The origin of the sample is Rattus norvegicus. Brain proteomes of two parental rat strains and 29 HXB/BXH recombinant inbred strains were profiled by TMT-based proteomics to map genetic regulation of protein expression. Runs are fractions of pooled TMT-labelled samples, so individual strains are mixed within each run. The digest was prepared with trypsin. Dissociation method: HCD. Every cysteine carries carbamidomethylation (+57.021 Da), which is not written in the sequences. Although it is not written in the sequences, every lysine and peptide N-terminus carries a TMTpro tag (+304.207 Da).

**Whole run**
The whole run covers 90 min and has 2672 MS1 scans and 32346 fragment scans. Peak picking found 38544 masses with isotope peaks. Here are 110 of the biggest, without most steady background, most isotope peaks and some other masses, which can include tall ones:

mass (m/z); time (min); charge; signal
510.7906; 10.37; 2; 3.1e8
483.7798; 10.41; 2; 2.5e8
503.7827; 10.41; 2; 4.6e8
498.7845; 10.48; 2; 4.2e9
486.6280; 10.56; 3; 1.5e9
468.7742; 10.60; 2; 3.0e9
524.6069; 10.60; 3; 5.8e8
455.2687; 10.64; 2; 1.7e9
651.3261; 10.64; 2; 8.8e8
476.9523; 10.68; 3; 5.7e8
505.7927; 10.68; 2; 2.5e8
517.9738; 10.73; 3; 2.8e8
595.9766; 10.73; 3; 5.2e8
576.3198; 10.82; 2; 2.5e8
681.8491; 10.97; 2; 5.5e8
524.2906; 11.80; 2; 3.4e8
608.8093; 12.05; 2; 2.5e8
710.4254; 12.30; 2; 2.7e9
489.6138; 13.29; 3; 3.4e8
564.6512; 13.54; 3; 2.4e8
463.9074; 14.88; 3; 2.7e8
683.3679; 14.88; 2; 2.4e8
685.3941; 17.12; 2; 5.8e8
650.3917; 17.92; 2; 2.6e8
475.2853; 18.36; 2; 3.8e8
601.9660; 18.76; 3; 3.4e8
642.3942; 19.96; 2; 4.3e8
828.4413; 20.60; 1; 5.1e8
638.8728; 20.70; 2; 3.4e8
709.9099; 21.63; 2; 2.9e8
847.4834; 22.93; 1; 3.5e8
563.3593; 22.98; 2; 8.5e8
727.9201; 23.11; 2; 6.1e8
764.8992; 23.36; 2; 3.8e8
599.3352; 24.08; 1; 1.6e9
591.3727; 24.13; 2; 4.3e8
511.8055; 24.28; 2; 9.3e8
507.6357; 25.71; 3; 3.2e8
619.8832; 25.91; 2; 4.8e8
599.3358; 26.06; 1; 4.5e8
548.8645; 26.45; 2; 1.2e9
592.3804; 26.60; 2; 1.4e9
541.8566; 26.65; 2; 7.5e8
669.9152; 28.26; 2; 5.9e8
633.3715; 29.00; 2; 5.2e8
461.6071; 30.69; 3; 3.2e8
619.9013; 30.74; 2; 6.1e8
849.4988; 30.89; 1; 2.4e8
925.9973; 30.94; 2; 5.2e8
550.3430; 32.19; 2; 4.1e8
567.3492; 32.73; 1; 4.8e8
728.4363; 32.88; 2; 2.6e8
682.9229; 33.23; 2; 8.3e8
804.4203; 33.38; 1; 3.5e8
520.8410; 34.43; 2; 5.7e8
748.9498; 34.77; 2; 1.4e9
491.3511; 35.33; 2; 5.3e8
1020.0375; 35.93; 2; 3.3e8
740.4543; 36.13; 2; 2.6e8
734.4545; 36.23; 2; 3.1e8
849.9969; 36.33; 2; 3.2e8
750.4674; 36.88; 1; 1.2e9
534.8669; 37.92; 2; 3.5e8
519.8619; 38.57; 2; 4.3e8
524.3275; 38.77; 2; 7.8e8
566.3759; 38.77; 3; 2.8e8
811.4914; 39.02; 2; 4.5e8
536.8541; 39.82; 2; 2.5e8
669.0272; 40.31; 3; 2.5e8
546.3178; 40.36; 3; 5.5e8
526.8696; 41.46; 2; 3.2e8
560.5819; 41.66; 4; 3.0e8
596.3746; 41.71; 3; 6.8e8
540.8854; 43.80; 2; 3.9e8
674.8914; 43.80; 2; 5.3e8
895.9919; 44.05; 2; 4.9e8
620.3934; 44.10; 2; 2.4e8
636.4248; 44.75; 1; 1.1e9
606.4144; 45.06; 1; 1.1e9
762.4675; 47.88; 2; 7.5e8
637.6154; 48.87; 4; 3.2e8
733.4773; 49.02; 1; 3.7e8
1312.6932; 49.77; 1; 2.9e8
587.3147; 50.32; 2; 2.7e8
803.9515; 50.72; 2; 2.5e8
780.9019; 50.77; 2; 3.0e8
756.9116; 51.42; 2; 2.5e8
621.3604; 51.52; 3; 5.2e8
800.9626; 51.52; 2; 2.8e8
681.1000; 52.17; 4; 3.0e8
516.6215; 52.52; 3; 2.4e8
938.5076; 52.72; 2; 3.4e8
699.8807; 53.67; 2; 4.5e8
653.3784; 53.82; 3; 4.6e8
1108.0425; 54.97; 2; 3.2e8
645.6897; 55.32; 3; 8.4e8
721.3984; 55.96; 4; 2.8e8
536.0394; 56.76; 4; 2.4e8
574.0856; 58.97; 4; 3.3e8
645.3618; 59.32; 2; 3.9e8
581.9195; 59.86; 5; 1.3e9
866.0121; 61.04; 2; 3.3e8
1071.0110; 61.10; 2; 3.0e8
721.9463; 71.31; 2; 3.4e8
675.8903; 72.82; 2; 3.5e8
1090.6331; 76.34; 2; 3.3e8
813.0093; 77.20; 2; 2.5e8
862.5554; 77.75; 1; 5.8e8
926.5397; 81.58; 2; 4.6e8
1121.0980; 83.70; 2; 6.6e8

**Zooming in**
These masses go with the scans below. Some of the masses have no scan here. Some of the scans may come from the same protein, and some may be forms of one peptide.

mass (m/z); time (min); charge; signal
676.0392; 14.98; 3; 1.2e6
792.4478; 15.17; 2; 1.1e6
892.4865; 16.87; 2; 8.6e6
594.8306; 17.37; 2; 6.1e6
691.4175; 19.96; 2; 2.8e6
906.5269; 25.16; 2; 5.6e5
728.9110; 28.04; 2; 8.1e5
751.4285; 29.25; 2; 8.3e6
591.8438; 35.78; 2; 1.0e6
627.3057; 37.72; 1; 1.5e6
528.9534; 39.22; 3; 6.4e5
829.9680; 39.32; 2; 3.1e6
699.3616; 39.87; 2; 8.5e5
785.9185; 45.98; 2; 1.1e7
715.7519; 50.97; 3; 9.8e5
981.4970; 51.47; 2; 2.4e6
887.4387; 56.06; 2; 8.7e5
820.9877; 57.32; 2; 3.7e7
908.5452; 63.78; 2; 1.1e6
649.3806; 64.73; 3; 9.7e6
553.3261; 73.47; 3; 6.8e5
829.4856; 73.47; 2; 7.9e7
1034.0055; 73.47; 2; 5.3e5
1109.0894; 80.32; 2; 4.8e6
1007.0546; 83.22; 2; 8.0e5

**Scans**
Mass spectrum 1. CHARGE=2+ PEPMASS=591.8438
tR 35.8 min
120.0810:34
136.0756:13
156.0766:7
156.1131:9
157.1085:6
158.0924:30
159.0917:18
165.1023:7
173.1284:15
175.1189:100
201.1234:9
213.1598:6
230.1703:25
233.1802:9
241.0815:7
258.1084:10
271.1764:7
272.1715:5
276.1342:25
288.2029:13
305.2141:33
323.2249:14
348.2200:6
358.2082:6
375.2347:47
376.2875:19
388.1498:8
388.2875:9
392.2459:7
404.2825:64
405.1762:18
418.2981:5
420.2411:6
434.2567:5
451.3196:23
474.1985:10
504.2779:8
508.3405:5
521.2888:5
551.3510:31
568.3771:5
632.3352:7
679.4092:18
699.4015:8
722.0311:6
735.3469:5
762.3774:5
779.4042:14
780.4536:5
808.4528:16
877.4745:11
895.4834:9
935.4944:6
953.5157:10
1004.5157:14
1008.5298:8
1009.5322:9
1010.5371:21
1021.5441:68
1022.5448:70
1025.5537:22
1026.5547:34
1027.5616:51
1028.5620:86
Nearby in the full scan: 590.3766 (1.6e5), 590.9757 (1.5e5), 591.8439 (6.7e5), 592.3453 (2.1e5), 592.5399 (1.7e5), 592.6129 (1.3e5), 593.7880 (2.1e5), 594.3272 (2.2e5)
Peptide: VFQESIR
Probability: 0.75
Could also be: VFQESLR (0.15)
Mass alone cannot separate the I and L versions.
Source protein: Kinesin-like protein KIF2A (Kif2a, Q9WV63) (or a close relative)
Annotation, taking the likeliest candidate: 120.08 (immonium F), 157.11 (y1-18), 158.09 (y1-17), 175.12 (y1), 271.18 (y2-17), 288.20 (y2), 305.21 (intact tag), 358.21 (y3-17), 375.23 (y3), 376.29 (a1), 404.28 (b1), 405.18 (internal-FQE), 504.28 (y4), 551.35 (b2), 632.34 (y5), 679.41 (b3), 762.38 (y6-17), 779.40 (y6), 780.45 (a4), 808.45 (b4), 877.47 (b5-18), 895.48 (b5)

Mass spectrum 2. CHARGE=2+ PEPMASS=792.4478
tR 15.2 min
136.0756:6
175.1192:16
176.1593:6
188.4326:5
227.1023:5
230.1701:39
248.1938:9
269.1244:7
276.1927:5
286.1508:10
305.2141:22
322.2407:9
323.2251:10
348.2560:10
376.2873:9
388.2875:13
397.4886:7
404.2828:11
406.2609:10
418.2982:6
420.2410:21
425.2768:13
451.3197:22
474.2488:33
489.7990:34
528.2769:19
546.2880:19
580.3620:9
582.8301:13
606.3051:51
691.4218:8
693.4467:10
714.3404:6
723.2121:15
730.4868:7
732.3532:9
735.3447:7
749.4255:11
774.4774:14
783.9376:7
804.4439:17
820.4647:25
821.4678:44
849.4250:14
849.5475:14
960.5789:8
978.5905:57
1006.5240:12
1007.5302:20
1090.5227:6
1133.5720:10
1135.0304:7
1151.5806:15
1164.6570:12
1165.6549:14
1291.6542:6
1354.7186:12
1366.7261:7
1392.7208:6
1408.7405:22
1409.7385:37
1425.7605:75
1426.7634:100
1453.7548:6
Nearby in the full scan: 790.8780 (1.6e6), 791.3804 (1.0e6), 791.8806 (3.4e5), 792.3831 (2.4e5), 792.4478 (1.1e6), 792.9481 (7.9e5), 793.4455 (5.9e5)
Peptide: DADERIEK
Probability: 0.95
Source protein: Dynactin subunit 1 (Dctn1, P28023)
Annotation: 305.21 (intact tag), 420.24 (b1), 425.28 (y4(2+)), 451.32 (y1), 489.80 (y5(2+)), 528.28 (internal-ERIE), 580.36 (y2), 582.83 (y7(2+)), 606.31 (b3), 693.45 (y3), 735.34 (b4), 783.94 (parent-17(2+)), 849.55 (y4), 960.58 (y5-18), 978.59 (y5), 1133.57 (b7), 1164.66 (y7), 1165.65 (y7 iso1)

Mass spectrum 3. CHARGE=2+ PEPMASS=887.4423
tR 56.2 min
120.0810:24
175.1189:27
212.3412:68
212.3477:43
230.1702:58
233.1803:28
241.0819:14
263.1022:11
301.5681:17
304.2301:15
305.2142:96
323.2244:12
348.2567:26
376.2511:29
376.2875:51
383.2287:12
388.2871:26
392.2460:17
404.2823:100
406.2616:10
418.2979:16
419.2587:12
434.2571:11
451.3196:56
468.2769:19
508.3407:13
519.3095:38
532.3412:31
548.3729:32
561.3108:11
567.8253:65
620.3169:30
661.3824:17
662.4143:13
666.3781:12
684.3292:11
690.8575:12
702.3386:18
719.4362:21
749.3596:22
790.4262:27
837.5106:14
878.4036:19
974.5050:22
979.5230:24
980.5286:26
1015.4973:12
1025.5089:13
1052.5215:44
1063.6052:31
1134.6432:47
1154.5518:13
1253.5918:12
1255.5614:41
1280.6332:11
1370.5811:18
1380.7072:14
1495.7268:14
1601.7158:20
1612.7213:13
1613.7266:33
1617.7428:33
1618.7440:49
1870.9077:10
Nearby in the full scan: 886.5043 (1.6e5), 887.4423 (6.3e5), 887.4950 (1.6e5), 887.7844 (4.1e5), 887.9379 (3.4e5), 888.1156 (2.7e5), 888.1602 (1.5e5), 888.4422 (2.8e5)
Peptide: VDFTEEEISNMR
Probability: 0.90
Source protein: IQ motif containing GTPase activating protein 2 (Iqgap2, A0A8I6AM38)
Annotation: 120.08 (immonium F), 175.12 (y1), 305.21 (intact tag), 376.29 (a1), 404.28 (b1), 519.31 (b2), 620.32 (y5), 666.38 (b3), 749.36 (y6), 878.40 (y7), 1025.51 (b6), 1154.55 (b7), 1255.56 (y10), 1370.58 (y11)

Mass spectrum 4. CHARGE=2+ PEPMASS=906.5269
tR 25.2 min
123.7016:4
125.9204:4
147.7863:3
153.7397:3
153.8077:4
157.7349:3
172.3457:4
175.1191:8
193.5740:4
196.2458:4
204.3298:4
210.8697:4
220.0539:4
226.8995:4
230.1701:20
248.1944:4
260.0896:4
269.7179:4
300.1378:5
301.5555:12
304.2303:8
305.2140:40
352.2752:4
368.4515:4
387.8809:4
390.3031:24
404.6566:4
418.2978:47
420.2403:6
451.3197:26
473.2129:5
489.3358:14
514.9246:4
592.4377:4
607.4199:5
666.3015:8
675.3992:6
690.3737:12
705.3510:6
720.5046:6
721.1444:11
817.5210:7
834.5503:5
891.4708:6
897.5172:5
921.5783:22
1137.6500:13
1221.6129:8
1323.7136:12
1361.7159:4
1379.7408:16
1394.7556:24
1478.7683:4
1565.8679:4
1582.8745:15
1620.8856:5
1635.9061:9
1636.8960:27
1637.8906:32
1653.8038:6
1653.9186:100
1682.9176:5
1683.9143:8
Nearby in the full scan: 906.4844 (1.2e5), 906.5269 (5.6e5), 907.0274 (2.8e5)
Peptide: LAGESESNLRK
Probability: 0.99
Source protein: Transitional endoplasmic reticulum ATPase (Vcp, P46462)
Annotation: 305.21 (intact tag), 390.30 (a1), 418.30 (b1), 451.32 (y1), 489.34 (b2), 607.42 (y2), 675.40 (b4), 720.50 (y3), 817.52 (y4-17), 834.55 (y4), 891.47 (b6), 897.52 (parent-18(2+)), 921.58 (y5), 1137.65 (y7), 1323.71 (y9), 1394.76 (y10)

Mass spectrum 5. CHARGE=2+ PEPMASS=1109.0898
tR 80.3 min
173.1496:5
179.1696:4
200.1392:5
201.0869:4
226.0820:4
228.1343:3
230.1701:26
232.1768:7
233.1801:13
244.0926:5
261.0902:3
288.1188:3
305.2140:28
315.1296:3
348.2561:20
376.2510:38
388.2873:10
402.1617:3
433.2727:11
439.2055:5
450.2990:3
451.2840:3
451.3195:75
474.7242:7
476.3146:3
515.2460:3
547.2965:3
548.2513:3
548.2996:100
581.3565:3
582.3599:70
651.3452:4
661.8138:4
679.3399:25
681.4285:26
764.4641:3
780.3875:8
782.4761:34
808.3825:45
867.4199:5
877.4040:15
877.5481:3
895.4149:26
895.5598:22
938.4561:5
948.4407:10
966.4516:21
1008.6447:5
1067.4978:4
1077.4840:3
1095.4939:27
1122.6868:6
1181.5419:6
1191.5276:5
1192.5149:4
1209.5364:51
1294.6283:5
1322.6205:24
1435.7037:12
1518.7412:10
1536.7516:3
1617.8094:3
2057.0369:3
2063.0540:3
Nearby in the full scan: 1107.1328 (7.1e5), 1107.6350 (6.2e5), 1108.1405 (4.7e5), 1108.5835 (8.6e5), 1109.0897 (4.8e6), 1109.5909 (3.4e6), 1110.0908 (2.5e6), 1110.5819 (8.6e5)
Peptide: AGDMESAENILTVMK
Probability: 0.99
Source protein: Leucine-rich PPR motif-containing protein, mitochondrial (Lrpprc, Q5SGE0)
Annotation: 200.14 (internal-NI-28), 201.09 (internal-AE), 226.08 (internal-EN-18), 228.13 (internal-NI), 244.09 (internal-EN), 261.09 (internal-ME), 288.12 (internal-ESA), 305.21 (intact tag), 315.13 (internal-AEN), 348.26 (a1), 376.25 (b1), 402.16 (internal-SAEN), 433.27 (b2), 451.32 (y1), 548.30 (b3), 582.36 (y2), 651.35 (a4), 679.34 (b4), 681.43 (y3), 764.46 (y4-18), 780.39 (a5), 782.48 (y4), 808.38 (b5), 867.42 (a6), 877.40 (b6-18), 877.55 (y5-18), 895.41 (b6), 895.56 (y5), 938.46 (a7), 948.44 (b7-18), 966.45 (b7), 1008.64 (y6), 1067.50 (a8), 1077.48 (b8-18), 1095.49 (b8), 1122.69 (y7), 1181.54 (a9), 1191.53 (b9-18), 1192.51 (b9-17), 1209.54 (b9), 1294.63 (a10), 1322.62 (b10), 1435.70 (b11), 1518.74 (b12-18), 1536.75 (b12), 1617.81 (b13-18)

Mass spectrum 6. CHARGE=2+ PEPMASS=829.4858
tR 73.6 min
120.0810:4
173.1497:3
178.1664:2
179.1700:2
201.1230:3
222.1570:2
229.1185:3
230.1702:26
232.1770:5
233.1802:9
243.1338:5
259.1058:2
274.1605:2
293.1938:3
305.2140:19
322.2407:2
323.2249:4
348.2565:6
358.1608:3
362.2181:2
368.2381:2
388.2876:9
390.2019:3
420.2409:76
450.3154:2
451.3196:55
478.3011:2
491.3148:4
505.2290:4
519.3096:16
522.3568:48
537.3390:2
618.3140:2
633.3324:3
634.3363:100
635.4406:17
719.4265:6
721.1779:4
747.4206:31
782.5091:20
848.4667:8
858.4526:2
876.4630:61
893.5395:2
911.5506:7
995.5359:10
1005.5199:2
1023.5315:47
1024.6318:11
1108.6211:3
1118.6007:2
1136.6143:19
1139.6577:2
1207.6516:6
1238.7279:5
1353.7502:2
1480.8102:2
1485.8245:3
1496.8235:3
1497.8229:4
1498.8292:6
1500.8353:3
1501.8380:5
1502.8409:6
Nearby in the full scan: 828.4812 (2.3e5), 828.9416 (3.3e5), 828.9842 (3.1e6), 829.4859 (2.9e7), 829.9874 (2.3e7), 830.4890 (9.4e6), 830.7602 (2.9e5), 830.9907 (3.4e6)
Peptide: DVDLEFLAK
Probability: 0.99
Source protein: Transitional endoplasmic reticulum ATPase (Vcp, P46462)
Annotation: 120.08 (immonium F), 201.12 (internal-DL-28), 229.12 (internal-DL), 243.13 (internal-LE), 305.21 (intact tag), 358.16 (internal-DLE), 390.20 (internal-LEF), 420.24 (b1), 451.32 (y1), 491.31 (a2), 505.23 (internal-DLEF), 519.31 (b2), 522.36 (y2), 634.34 (b3), 635.44 (y3), 719.43 (a4), 747.42 (b4), 782.51 (y4), 848.47 (a5), 858.45 (b5-18), 876.46 (b5), 893.54 (y5-18), 911.55 (y5), 995.54 (a6), 1005.52 (b6-18), 1023.53 (b6), 1024.63 (y6), 1108.62 (a7), 1118.60 (b7-18), 1136.61 (b7), 1139.66 (y7), 1207.65 (b8), 1238.73 (y8)

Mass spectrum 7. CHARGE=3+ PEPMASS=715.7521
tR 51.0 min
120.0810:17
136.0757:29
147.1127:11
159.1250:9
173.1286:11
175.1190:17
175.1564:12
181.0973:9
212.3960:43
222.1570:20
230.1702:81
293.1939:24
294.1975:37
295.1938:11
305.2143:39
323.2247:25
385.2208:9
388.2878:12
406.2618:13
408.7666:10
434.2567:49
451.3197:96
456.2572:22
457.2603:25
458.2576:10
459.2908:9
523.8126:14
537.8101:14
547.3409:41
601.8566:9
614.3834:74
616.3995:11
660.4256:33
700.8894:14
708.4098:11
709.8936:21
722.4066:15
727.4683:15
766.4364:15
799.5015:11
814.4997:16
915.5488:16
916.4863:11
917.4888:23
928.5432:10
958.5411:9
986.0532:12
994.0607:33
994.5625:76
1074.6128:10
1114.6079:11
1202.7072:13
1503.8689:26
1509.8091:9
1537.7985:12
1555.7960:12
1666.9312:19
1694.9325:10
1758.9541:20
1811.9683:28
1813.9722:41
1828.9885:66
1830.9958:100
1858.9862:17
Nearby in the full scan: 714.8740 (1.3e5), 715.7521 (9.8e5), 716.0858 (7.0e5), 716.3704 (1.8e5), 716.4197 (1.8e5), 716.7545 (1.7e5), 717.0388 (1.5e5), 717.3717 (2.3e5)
Peptide: ELIREEGVTSLYK
Probability: 0.99
Source protein: Mitochondrial carnitine/acylcarnitine carrier protein (Slc25a20, P97521)
Annotation: 136.08 (immonium Y), 305.21 (intact tag), 406.26 (a1), 408.77 (b4(2+)), 434.26 (b1), 451.32 (y1), 537.81 (b6(2+)), 547.34 (b2), 614.38 (y2), 660.43 (b3), 700.89 (b10-18(2+)), 709.89 (b10(2+)), 727.47 (y3), 766.44 (b11(2+)), 799.50 (b4-17), 814.50 (y4), 915.55 (y5), 928.54 (b5-17), 1074.61 (b6), 1114.61 (b7-17), 1666.93 (a12), 1694.93 (b12)

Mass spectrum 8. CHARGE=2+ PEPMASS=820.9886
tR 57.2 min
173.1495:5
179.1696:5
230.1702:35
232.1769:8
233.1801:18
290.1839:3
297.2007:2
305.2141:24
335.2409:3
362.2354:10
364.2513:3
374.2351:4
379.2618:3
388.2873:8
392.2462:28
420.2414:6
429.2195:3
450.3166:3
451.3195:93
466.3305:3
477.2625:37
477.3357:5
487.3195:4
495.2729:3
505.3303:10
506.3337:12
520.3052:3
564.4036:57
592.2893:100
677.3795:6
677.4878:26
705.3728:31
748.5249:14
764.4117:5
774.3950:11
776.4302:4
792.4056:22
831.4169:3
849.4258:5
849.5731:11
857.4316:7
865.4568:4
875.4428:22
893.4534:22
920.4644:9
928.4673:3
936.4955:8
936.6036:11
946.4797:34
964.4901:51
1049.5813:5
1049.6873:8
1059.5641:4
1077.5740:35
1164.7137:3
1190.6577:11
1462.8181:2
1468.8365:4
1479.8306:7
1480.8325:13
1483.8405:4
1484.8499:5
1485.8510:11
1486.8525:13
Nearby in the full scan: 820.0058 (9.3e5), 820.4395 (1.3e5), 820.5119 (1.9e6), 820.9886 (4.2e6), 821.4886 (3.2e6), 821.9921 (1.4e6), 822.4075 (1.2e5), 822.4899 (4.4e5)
Peptide: GDDLSTAILK
Probability: 0.99
Source protein: Transitional endoplasmic reticulum ATPase (Vcp, P46462)
Annotation: 305.21 (intact tag), 362.24 (b1), 451.32 (y1), 477.26 (b2), 564.40 (y2), 592.29 (b3), 677.38 (a4), 677.49 (y3), 705.37 (b4), 748.52 (y4), 764.41 (a5), 774.40 (b5-18), 792.41 (b5), 849.57 (y5), 865.46 (a6), 875.44 (b6-18), 893.45 (b6), 936.50 (a7), 936.60 (y6), 946.48 (b7-18), 964.49 (b7), 1049.58 (a8), 1049.69 (y7), 1059.56 (b8-18), 1077.57 (b8), 1164.71 (y8), 1190.66 (b9)

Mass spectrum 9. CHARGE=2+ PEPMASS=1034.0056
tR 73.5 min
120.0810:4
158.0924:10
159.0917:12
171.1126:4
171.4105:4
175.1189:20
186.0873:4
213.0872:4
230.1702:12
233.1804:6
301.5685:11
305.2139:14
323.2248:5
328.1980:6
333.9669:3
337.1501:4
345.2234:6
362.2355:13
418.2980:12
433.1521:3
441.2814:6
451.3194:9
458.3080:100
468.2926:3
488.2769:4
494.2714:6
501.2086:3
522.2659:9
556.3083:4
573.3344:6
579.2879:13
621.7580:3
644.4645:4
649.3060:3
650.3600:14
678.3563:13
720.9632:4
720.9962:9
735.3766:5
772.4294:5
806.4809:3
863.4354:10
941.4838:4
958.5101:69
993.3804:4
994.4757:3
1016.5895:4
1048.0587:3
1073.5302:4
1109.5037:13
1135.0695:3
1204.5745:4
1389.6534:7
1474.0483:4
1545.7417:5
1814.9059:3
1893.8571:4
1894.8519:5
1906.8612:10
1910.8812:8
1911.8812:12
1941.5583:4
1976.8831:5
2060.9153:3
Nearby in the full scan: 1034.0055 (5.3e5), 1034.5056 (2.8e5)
Peptide: GCGVGQMDWAQDLGLR
Probability: 0.99
Source protein: Tankyrase 1 binding protein 1 (Tnks1bp1, D3ZF26)
Annotation: 158.09 (y1-17), 159.09 (immonium W), 171.11 (internal-LG), 175.12 (y1), 186.09 (internal-GQ), 305.21 (intact tag), 328.20 (y3-17), 345.22 (y3), 362.24 (b1), 433.15 (internal-MDW), 441.28 (y4-17), 458.31 (y4), 494.27 (a2), 501.21 (internal-DWAQ), 522.27 (b2), 556.31 (y5-17), 573.33 (y5), 579.29 (b3), 650.36 (a4), 678.36 (b4), 735.38 (b5), 772.43 (y7), 863.44 (b6), 941.48 (y8-17), 958.51 (y8), 994.48 (b7), 1073.53 (y9), 1109.50 (b8), 1204.57 (y10), 1389.65 (y12), 1545.74 (y14)

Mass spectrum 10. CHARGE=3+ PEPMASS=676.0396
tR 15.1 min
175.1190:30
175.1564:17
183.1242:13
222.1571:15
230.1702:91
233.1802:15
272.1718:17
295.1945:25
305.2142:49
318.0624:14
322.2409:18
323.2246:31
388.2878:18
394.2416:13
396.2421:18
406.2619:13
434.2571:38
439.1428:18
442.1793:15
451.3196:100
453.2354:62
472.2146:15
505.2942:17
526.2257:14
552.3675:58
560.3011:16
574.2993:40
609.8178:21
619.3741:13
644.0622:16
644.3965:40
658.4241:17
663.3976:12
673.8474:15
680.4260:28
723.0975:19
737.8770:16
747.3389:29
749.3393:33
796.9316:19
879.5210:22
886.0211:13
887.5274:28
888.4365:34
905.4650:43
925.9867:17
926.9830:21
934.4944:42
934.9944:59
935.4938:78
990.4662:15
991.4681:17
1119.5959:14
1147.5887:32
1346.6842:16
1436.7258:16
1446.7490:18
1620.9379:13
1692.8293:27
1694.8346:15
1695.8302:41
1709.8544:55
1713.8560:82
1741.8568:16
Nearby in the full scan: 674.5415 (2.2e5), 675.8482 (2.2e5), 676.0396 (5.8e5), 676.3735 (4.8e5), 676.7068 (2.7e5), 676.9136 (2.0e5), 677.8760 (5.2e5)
Peptide: EAREDLEAQQTK
Probability: 0.99
Source protein: Mitochondrial potassium channel (Ccdc51, Q5PPN7)
Annotation: 305.21 (intact tag), 406.26 (a1), 434.26 (b1), 451.32 (y1), 453.24 (b5(2+)), 472.21 (internal-ARED), 505.29 (b2), 552.37 (y2), 574.30 (b7(2+)), 609.82 (b8(2+)), 663.40 (y3-17), 673.85 (b9(2+)), 680.43 (y3), 737.88 (b10(2+)), 796.93 (y11(2+)), 879.52 (y5), 888.44 (b5-17), 905.47 (b5), 1119.60 (a7), 1147.59 (b7), 1346.68 (b9)

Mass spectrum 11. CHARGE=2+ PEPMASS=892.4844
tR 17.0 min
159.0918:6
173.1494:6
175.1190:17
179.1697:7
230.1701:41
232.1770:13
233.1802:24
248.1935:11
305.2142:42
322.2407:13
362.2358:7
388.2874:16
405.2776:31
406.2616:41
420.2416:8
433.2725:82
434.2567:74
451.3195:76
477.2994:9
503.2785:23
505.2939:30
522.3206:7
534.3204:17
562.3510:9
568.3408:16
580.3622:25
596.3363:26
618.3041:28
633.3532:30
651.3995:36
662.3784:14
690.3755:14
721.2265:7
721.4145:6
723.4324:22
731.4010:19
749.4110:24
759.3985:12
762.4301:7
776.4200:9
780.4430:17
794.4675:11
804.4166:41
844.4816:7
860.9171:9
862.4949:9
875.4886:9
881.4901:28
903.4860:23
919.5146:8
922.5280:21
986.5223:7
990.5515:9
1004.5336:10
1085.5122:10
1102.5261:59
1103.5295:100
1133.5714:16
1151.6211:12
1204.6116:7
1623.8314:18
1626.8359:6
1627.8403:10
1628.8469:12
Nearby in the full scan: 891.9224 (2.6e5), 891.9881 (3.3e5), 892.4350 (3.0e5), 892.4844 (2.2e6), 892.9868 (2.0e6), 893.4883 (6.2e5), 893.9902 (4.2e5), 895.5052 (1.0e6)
Peptide: EAQGNVTEAEK
Probability: 0.99
Source protein: Mitochondrial potassium channel (Ccdc51, Q5PPN7)
Annotation: 305.21 (intact tag), 406.26 (a1), 434.26 (b1), 451.32 (y1), 477.30 (a2), 505.29 (b2), 562.35 (y2-18), 580.36 (y2), 633.35 (b3), 651.40 (y3), 662.38 (a4), 690.38 (b4), 762.43 (y4-18), 776.42 (a5), 780.44 (y4), 804.42 (b5), 875.49 (a6), 881.49 (y5), 903.49 (b6), 986.52 (b7-18), 1004.53 (b7), 1133.57 (b8), 1151.62 (y8), 1204.61 (b9)

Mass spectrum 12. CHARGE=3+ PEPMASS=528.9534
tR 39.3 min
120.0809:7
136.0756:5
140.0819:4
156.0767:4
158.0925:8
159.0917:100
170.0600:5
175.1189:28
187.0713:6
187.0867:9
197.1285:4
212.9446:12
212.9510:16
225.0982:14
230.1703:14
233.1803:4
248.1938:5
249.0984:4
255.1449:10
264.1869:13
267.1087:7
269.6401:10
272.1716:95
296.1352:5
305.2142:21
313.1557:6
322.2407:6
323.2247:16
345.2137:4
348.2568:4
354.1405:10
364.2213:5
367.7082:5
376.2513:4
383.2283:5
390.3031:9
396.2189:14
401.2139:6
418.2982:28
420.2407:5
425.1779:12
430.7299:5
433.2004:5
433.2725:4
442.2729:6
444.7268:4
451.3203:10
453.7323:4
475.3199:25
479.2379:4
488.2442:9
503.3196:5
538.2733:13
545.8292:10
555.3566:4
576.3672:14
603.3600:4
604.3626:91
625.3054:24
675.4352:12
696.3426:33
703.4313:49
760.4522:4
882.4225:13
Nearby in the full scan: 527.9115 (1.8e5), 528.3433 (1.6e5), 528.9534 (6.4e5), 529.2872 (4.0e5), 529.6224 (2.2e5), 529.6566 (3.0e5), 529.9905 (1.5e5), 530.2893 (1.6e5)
Peptide: IGEVWASHEPR
Probability: 0.99
Source protein: AT hook containing transcription factor 1 (Ahctf1, A0A0G2K160)
Annotation: 158.09 (y1-17), 159.09 (immonium W), 175.12 (y1), 187.07 (internal-GE), 225.10 (internal-SH), 249.10 (internal-HE-18), 255.14 (y2-17), 267.11 (internal-HE), 269.64 (y4(2+)), 272.17 (y2), 296.14 (internal-ASH), 305.21 (intact tag), 313.16 (y5(2+)), 354.14 (internal-SHE), 390.30 (a1), 401.21 (y3), 418.30 (b1), 425.18 (internal-ASHE), 433.20 (y7-17(2+)), 475.32 (b2), 538.27 (y4), 576.37 (a3), 604.36 (b3), 625.31 (y5), 675.44 (a4), 696.34 (y6), 703.43 (b4), 882.42 (y7)

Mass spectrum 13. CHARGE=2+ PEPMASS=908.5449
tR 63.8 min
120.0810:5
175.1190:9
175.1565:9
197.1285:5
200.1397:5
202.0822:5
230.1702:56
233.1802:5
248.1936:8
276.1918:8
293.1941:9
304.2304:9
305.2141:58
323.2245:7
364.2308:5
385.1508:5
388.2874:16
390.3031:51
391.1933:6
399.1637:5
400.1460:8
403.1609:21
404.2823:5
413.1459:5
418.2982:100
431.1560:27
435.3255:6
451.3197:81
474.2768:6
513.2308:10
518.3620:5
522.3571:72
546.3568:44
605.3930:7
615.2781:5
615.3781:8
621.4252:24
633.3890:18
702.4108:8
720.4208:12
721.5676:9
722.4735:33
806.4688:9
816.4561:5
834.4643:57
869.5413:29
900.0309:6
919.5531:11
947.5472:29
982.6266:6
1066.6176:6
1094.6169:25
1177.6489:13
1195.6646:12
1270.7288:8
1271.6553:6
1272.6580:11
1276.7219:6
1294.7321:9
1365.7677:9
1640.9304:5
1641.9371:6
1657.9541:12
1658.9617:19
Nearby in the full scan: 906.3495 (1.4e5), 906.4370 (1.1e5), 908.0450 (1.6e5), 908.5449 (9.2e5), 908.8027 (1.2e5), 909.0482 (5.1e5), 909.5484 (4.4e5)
Peptide: LQSSNIFTVAK
Probability: 0.99
Source protein: AP-1 complex subunit beta-1 (Ap1b1, P52303)
Annotation: 120.08 (immonium F), 202.08 (internal-SN), 305.21 (intact tag), 390.30 (a1), 418.30 (b1), 451.32 (y1), 518.36 (a2), 522.36 (y2), 546.36 (b2), 605.39 (a3), 615.38 (b3-18), 621.43 (y3), 633.39 (b3), 702.41 (b4-18), 720.42 (b4), 722.47 (y4), 806.47 (a5), 816.46 (b5-18), 834.46 (b5), 869.54 (y5), 900.03 (parent-17(2+)), 919.55 (a6), 947.55 (b6), 982.63 (y6), 1066.62 (a7), 1094.62 (b7), 1177.65 (b8-18), 1195.66 (b8), 1270.73 (y9), 1276.72 (b9-18), 1294.73 (b9), 1365.77 (b10)

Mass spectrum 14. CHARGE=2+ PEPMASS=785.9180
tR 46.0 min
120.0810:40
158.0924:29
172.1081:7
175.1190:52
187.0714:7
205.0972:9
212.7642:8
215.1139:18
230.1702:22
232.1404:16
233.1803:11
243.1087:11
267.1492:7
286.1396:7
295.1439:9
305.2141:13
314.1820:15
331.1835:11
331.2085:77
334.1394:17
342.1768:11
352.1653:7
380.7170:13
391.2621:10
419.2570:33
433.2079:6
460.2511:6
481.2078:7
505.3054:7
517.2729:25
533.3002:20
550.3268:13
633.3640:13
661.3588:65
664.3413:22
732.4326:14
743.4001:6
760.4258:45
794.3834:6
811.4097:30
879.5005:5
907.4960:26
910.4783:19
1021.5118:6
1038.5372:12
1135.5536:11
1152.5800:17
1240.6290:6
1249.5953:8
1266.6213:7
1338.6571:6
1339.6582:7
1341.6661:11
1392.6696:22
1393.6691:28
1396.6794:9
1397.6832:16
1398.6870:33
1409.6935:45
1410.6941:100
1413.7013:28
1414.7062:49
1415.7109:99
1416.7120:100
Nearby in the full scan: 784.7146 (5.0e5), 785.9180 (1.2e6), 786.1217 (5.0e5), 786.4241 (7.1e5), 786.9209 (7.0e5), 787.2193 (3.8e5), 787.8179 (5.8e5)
Peptide: NNQVFFGEVGR
Probability: 0.99
Source protein: Mitoguardin 2 (Miga2, A6JTY1)
Annotation: 120.08 (immonium F), 158.09 (y1-17), 175.12 (y1), 187.07 (internal-GE), 205.10 (internal-FG), 215.11 (y2-17), 232.14 (y2), 243.11 (internal-NQ), 267.15 (internal-FF-28), 286.14 (internal-GEV), 295.14 (internal-FF), 305.21 (intact tag), 314.18 (y3-17), 331.21 (y3), 334.14 (internal-FGE), 342.18 (internal-NQV), 352.17 (internal-FFG), 391.26 (a1), 419.26 (b1), 433.21 (internal-FGEV), 460.25 (y4), 481.21 (internal-FFGE), 505.31 (a2), 517.27 (y5), 533.30 (b2), 633.36 (a3), 661.36 (b3), 664.34 (y6), 732.43 (a4), 743.40 (b4-17), 760.43 (b4), 794.38 (y7-17), 811.41 (y7), 879.50 (a5), 907.50 (b5), 910.48 (y8), 1021.51 (y9-17), 1038.54 (y9), 1135.55 (y10-17), 1152.58 (y10), 1240.63 (b8)

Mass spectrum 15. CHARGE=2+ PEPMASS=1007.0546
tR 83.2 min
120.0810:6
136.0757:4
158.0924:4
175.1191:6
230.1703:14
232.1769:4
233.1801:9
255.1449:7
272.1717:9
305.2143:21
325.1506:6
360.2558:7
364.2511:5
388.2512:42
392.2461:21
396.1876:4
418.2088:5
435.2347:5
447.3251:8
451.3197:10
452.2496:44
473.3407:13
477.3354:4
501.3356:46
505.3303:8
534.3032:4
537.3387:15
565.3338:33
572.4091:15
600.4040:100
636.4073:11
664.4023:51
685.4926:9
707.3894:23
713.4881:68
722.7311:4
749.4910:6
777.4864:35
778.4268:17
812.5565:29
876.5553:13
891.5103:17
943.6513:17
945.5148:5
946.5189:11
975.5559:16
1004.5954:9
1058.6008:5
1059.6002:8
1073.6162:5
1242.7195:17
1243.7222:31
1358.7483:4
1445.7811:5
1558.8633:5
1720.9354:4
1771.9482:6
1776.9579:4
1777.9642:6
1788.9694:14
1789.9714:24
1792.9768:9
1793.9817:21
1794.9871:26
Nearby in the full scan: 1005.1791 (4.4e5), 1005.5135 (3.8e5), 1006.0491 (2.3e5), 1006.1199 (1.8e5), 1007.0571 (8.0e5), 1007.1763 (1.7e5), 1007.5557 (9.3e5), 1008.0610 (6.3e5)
Peptide: SLSDALISLQM(ox)VYPR
Probability: 0.99
Source protein: Nck-associated protein 1 (Nckap1, P55161)
Annotation: 136.08 (immonium Y), 158.09 (y1-17), 175.12 (y1), 255.14 (y2-17), 272.17 (y2), 305.21 (intact tag), 364.25 (a1), 392.25 (b1), 418.21 (y3-17), 435.23 (y3), 477.34 (a2), 505.33 (b2), 534.30 (y4), 707.39 (b4), 778.43 (b5), 891.51 (b6), 945.51 (y8-64), 1004.60 (b7), 1058.60 (y9-64), 1073.62 (b8-18), 1242.72 (y11-64)

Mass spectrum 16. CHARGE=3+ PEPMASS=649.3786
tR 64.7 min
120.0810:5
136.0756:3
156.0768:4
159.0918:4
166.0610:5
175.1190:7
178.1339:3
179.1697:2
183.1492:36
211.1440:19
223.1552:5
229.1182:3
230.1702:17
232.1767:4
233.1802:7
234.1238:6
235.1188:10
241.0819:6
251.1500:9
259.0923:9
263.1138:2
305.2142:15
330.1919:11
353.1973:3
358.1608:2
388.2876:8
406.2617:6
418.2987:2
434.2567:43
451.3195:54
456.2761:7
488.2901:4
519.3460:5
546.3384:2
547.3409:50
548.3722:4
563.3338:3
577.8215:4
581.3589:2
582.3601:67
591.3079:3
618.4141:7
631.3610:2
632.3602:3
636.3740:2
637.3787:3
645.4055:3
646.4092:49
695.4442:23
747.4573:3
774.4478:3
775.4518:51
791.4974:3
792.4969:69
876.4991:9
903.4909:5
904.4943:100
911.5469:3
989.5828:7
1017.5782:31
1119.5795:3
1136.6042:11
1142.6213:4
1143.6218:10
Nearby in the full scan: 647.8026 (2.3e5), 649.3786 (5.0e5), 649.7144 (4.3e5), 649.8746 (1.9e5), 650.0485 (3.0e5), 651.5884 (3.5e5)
Peptide: ELVEELHPLMK
Probability: 0.99
Source protein: FRY microtubule binding protein (Fry, A0A096MKB4)
Annotation: 183.15 (internal-PL-28), 211.14 (internal-PL), 223.16 (internal-LH-28), 229.12 (internal-VE), 235.12 (internal-HP), 241.08 (internal-EE-18), 251.15 (internal-LH), 259.09 (internal-EE), 305.21 (intact tag), 358.16 (internal-VEE), 406.26 (a1), 434.26 (b1), 451.32 (y1), 519.35 (a2), 547.34 (b2), 577.82 (b7(2+)), 582.36 (y2), 618.41 (a3), 646.41 (b3), 695.44 (y3), 747.46 (a4), 775.45 (b4), 792.50 (y4), 876.50 (a5), 904.49 (b5), 989.58 (a6), 1017.58 (b6)

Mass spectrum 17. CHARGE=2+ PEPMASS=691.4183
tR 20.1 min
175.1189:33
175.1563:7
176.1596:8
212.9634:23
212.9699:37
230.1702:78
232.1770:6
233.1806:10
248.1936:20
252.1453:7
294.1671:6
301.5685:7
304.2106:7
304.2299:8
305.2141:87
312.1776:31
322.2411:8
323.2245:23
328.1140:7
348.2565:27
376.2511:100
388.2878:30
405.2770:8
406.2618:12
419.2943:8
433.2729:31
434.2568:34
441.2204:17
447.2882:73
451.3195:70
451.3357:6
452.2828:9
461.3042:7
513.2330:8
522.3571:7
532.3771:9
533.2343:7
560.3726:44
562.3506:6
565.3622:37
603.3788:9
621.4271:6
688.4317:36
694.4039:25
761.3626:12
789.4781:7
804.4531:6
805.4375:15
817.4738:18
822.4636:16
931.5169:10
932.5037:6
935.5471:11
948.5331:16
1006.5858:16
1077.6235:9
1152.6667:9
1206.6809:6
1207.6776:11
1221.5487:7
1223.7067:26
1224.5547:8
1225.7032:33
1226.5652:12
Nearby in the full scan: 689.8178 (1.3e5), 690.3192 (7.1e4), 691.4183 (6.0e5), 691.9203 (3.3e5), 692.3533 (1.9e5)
Peptide: AALQENK
Probability: 0.99
Source protein: Leucine-rich PPR motif-containing protein, mitochondrial (Lrpprc, Q5SGE0)
Annotation: 305.21 (intact tag), 348.26 (a1), 376.25 (b1), 419.29 (a2), 447.29 (b2), 451.32 (y1), 532.38 (a3), 560.37 (b3), 565.36 (y2), 688.43 (b4), 694.40 (y3), 789.48 (a5), 804.45 (y4-18), 805.44 (y4-17), 817.47 (b5), 822.46 (y4), 931.52 (b6), 935.55 (y5), 1006.59 (y6)

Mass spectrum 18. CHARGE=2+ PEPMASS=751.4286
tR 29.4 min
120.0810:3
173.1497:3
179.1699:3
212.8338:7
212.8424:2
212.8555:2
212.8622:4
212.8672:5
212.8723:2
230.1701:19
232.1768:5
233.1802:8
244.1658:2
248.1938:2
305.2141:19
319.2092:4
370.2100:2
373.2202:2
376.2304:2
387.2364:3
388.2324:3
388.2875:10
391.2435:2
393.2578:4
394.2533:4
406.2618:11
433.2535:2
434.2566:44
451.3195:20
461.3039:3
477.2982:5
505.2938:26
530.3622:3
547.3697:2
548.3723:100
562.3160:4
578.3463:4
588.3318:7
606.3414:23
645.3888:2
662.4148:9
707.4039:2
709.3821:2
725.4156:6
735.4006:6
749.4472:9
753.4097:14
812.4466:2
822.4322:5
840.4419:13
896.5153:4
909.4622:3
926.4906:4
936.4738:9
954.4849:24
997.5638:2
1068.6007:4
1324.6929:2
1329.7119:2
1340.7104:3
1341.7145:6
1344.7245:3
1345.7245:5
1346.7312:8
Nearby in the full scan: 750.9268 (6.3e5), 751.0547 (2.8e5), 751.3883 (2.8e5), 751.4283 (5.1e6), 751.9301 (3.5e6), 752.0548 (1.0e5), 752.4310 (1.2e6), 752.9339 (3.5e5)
Peptide: EATFSNPK
Probability: 0.99
Source protein: Cold shock domain-containing protein E1 (Csde1, P18395)
Annotation: 120.08 (immonium F), 305.21 (intact tag), 406.26 (a1), 434.26 (b1), 451.32 (y1), 477.30 (a2), 505.29 (b2), 530.36 (y2-18), 548.37 (y2), 578.35 (a3), 588.33 (b3-18), 606.34 (b3), 645.39 (y3-17), 662.41 (y3), 725.42 (a4), 735.40 (b4-18), 749.45 (y4), 753.41 (b4), 812.45 (a5), 822.43 (b5-18), 840.44 (b5), 896.52 (y5), 926.49 (a6), 936.47 (b6-18), 954.48 (b6), 997.56 (y6), 1068.60 (y7)

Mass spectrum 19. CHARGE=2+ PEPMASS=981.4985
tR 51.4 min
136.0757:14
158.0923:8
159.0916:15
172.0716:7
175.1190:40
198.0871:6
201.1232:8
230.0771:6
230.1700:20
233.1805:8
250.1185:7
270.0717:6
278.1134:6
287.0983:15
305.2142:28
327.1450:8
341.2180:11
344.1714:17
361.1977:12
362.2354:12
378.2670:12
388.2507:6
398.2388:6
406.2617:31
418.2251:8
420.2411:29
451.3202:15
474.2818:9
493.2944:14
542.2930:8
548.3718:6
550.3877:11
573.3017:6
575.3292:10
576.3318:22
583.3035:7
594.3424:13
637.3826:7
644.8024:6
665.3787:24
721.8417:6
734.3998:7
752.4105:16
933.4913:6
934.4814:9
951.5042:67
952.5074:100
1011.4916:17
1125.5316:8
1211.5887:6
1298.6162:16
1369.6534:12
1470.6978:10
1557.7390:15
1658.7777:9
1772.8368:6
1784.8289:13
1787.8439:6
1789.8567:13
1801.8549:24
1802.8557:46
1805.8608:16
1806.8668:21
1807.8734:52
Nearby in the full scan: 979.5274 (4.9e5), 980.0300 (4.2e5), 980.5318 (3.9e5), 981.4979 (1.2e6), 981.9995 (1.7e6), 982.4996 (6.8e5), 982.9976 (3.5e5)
Peptide: TSTASSGDNYVTLWR
Probability: 0.99
Source protein: FRY microtubule binding protein (Fry, A0A096MKB4)
Annotation: 136.08 (immonium Y), 158.09 (y1-17), 159.09 (immonium W), 175.12 (y1), 287.10 (internal-GDN), 305.21 (intact tag), 344.17 (y2-17), 361.20 (y2), 378.27 (a1), 406.26 (b1), 474.28 (y3), 493.29 (b2), 575.33 (y4), 576.33 (b3-18), 594.34 (b3), 637.38 (a4), 665.38 (b4), 734.40 (b5-18), 752.41 (b5), 933.49 (y7-18), 934.48 (y7-17), 951.50 (y7), 1011.49 (b8), 1125.53 (b9), 1369.65 (b11-18), 1470.70 (b12-18)

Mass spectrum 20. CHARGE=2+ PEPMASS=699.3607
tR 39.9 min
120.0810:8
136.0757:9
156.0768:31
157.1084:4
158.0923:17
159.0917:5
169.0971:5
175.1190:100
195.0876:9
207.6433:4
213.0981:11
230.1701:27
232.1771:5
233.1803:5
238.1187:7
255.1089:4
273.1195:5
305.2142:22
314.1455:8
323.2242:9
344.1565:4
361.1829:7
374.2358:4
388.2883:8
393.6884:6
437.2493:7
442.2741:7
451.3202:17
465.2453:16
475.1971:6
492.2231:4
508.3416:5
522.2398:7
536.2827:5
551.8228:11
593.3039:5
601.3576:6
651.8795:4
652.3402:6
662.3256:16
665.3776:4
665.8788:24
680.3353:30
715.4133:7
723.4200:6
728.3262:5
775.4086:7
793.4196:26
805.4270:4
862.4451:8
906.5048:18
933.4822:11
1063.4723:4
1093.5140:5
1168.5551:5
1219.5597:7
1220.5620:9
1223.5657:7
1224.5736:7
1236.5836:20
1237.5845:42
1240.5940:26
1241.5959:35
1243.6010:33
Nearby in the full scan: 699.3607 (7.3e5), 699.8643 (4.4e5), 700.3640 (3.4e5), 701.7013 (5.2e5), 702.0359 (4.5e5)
Peptide: CAGSLLMADR
Probability: 0.99
Source protein: Osteoclastogenesis associated transmembrane protein 1 (Ostm1, Q4QQU9)
Annotation: 157.11 (y1-18), 158.09 (y1-17), 175.12 (y1), 273.12 (y2-17), 305.21 (intact tag), 344.16 (y3-17), 361.18 (y3), 437.25 (a1), 465.25 (b1), 475.20 (y4-17), 492.22 (y4), 536.28 (b2), 593.30 (b3), 652.34 (a4), 662.33 (b4-18), 680.34 (b4), 775.41 (b5-18), 793.42 (b5), 805.43 (y7), 862.45 (y8), 906.50 (b6), 933.48 (y9)

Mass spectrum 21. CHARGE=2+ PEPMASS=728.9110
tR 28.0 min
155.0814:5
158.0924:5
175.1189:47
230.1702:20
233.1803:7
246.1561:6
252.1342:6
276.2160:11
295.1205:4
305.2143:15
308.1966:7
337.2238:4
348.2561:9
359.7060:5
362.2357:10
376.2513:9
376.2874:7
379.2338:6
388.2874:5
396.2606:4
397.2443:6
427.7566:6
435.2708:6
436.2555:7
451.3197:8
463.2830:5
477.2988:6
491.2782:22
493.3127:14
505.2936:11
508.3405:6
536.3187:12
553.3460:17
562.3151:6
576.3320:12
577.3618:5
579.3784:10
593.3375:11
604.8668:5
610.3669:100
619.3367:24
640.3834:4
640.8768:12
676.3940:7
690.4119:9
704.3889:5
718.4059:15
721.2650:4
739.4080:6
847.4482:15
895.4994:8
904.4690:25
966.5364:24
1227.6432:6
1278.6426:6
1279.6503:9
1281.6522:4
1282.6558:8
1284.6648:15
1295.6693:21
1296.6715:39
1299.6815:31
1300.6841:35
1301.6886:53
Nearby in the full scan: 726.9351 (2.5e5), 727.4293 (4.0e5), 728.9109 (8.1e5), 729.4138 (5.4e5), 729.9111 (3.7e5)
Peptide: GEAGVEGPPLAR
Probability: 0.99
Source protein: Caskin-1 (Caskin1, Q8VHK2)
Annotation: 155.08 (internal-GP), 158.09 (y1-17), 175.12 (y1), 246.16 (y2), 252.13 (internal-GPP), 305.21 (intact tag), 308.20 (internal-PPL), 362.24 (b1), 379.23 (internal-PPLA), 463.28 (a2), 491.28 (b2), 536.32 (y5-17), 553.35 (y5), 562.32 (b3), 593.34 (y6-17), 610.37 (y6), 619.34 (b4), 690.41 (a5), 718.41 (b5), 739.41 (y7), 847.45 (b6), 895.50 (y9), 904.47 (b7), 966.54 (y10)

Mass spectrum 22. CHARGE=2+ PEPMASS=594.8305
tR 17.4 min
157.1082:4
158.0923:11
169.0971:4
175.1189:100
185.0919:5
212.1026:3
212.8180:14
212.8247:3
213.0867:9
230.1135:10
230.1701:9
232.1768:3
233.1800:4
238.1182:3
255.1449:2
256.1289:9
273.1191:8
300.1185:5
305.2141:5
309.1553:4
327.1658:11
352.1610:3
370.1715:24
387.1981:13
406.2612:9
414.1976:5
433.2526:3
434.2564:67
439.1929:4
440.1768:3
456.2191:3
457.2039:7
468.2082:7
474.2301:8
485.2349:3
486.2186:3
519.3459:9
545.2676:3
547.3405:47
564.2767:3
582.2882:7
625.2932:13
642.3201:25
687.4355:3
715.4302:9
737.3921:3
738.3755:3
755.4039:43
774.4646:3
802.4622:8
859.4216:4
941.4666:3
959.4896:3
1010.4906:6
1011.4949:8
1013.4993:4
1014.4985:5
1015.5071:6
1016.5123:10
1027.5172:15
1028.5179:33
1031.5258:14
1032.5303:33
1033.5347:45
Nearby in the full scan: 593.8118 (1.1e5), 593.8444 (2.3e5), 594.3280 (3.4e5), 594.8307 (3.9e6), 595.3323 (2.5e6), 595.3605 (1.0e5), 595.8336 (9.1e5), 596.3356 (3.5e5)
Peptide: EIPASPDR
Probability: 0.99
Source protein: Tankyrase 1 binding protein 1 (Tnks1bp1, D3ZF26)
Annotation: 157.11 (y1-18), 158.09 (y1-17), 169.10 (internal-PA), 175.12 (y1), 185.09 (internal-SP), 213.09 (internal-PD), 238.12 (internal-PAS-18), 256.13 (internal-PAS), 273.12 (y2-17), 300.12 (internal-SPD), 305.21 (intact tag), 370.17 (y3-17), 387.20 (y3), 406.26 (a1), 434.26 (b1), 456.22 (y4-18), 457.20 (y4-17), 468.21 (internal-PASPD), 474.23 (y4), 519.35 (a2), 545.27 (y5), 547.34 (b2), 625.29 (y6-17), 642.32 (y6), 687.44 (a4), 715.43 (b4), 737.39 (y7-18), 738.38 (y7-17), 755.40 (y7), 774.46 (a5), 802.46 (b5)

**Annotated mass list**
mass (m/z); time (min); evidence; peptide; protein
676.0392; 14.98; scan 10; EAREDLEAQQTK; Ccdc51
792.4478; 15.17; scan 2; DADERIEK; Dctn1
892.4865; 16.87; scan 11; EAQGNVTEAEK; Ccdc51
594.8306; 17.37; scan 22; EIPASPDR; Tnks1bp1
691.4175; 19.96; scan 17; AALQENK; Lrpprc
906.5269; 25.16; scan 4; LAGESESNLRK; Vcp
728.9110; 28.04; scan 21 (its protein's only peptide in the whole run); GEAGVEGPPLAR; Caskin1 (rests on one peptide)
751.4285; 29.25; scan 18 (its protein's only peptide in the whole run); EATFSNPK; Csde1 (rests on one peptide)
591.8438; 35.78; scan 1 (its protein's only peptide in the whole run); VFQESIR (I or L uncertain); Kif2a (or a close relative) (rests on one peptide)
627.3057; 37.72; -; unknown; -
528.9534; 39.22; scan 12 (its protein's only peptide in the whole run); IGEVWASHEPR; Ahctf1 (rests on one peptide)
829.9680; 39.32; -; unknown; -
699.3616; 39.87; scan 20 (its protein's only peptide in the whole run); CAGSLLMADR; Ostm1 (rests on one peptide)
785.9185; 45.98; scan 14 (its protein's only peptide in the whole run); NNQVFFGEVGR; Miga2 (rests on one peptide)
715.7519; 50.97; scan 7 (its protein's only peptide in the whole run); ELIREEGVTSLYK; Slc25a20 (rests on one peptide)
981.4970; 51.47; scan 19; TSTASSGDNYVTLWR; Fry
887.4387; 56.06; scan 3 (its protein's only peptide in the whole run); VDFTEEEISNMR; Iqgap2 (rests on one peptide)
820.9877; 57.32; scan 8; GDDLSTAILK; Vcp
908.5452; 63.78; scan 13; LQSSNIFTVAK; Ap1b1
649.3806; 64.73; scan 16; ELVEELHPLMK; Fry
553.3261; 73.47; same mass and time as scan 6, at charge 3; DVDLEFLAK; Vcp
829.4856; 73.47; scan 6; DVDLEFLAK; Vcp
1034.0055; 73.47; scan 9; GCGVGQMDWAQDLGLR; Tnks1bp1
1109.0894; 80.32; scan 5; AGDMESAENILTVMK; Lrpprc
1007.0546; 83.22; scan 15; SLSDALISLQM(ox)VYPR; Nckap1

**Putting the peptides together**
- Scans 4, 6 and 8: 3 peptides of Transitional endoplasmic reticulum ATPase (Vcp, P46462). These scans cover residues 9-18, 278-288 and 669-677 of its 806 residues.
- Scans 5 and 17: 2 peptides of Leucine-rich PPR motif-containing protein, mitochondrial (Lrpprc, Q5SGE0). These scans cover residues 244-258 and 492-498 of its 1392 residues.
- Scans 9 and 22: 2 peptides of Tankyrase 1 binding protein 1 (Tnks1bp1, D3ZF26). These scans cover residues 169-176 and 1311-1326 of its 1705 residues.
- Scans 10 and 11: 2 peptides of Mitochondrial potassium channel (Ccdc51, Q5PPN7). These scans cover residues 97-107 and 118-129 of its 410 residues.
- Scans 16 and 19: 2 peptides of FRY microtubule binding protein (Fry, A0A096MKB4). These scans cover residues 946-960 and 1044-1054 of its 3056 residues.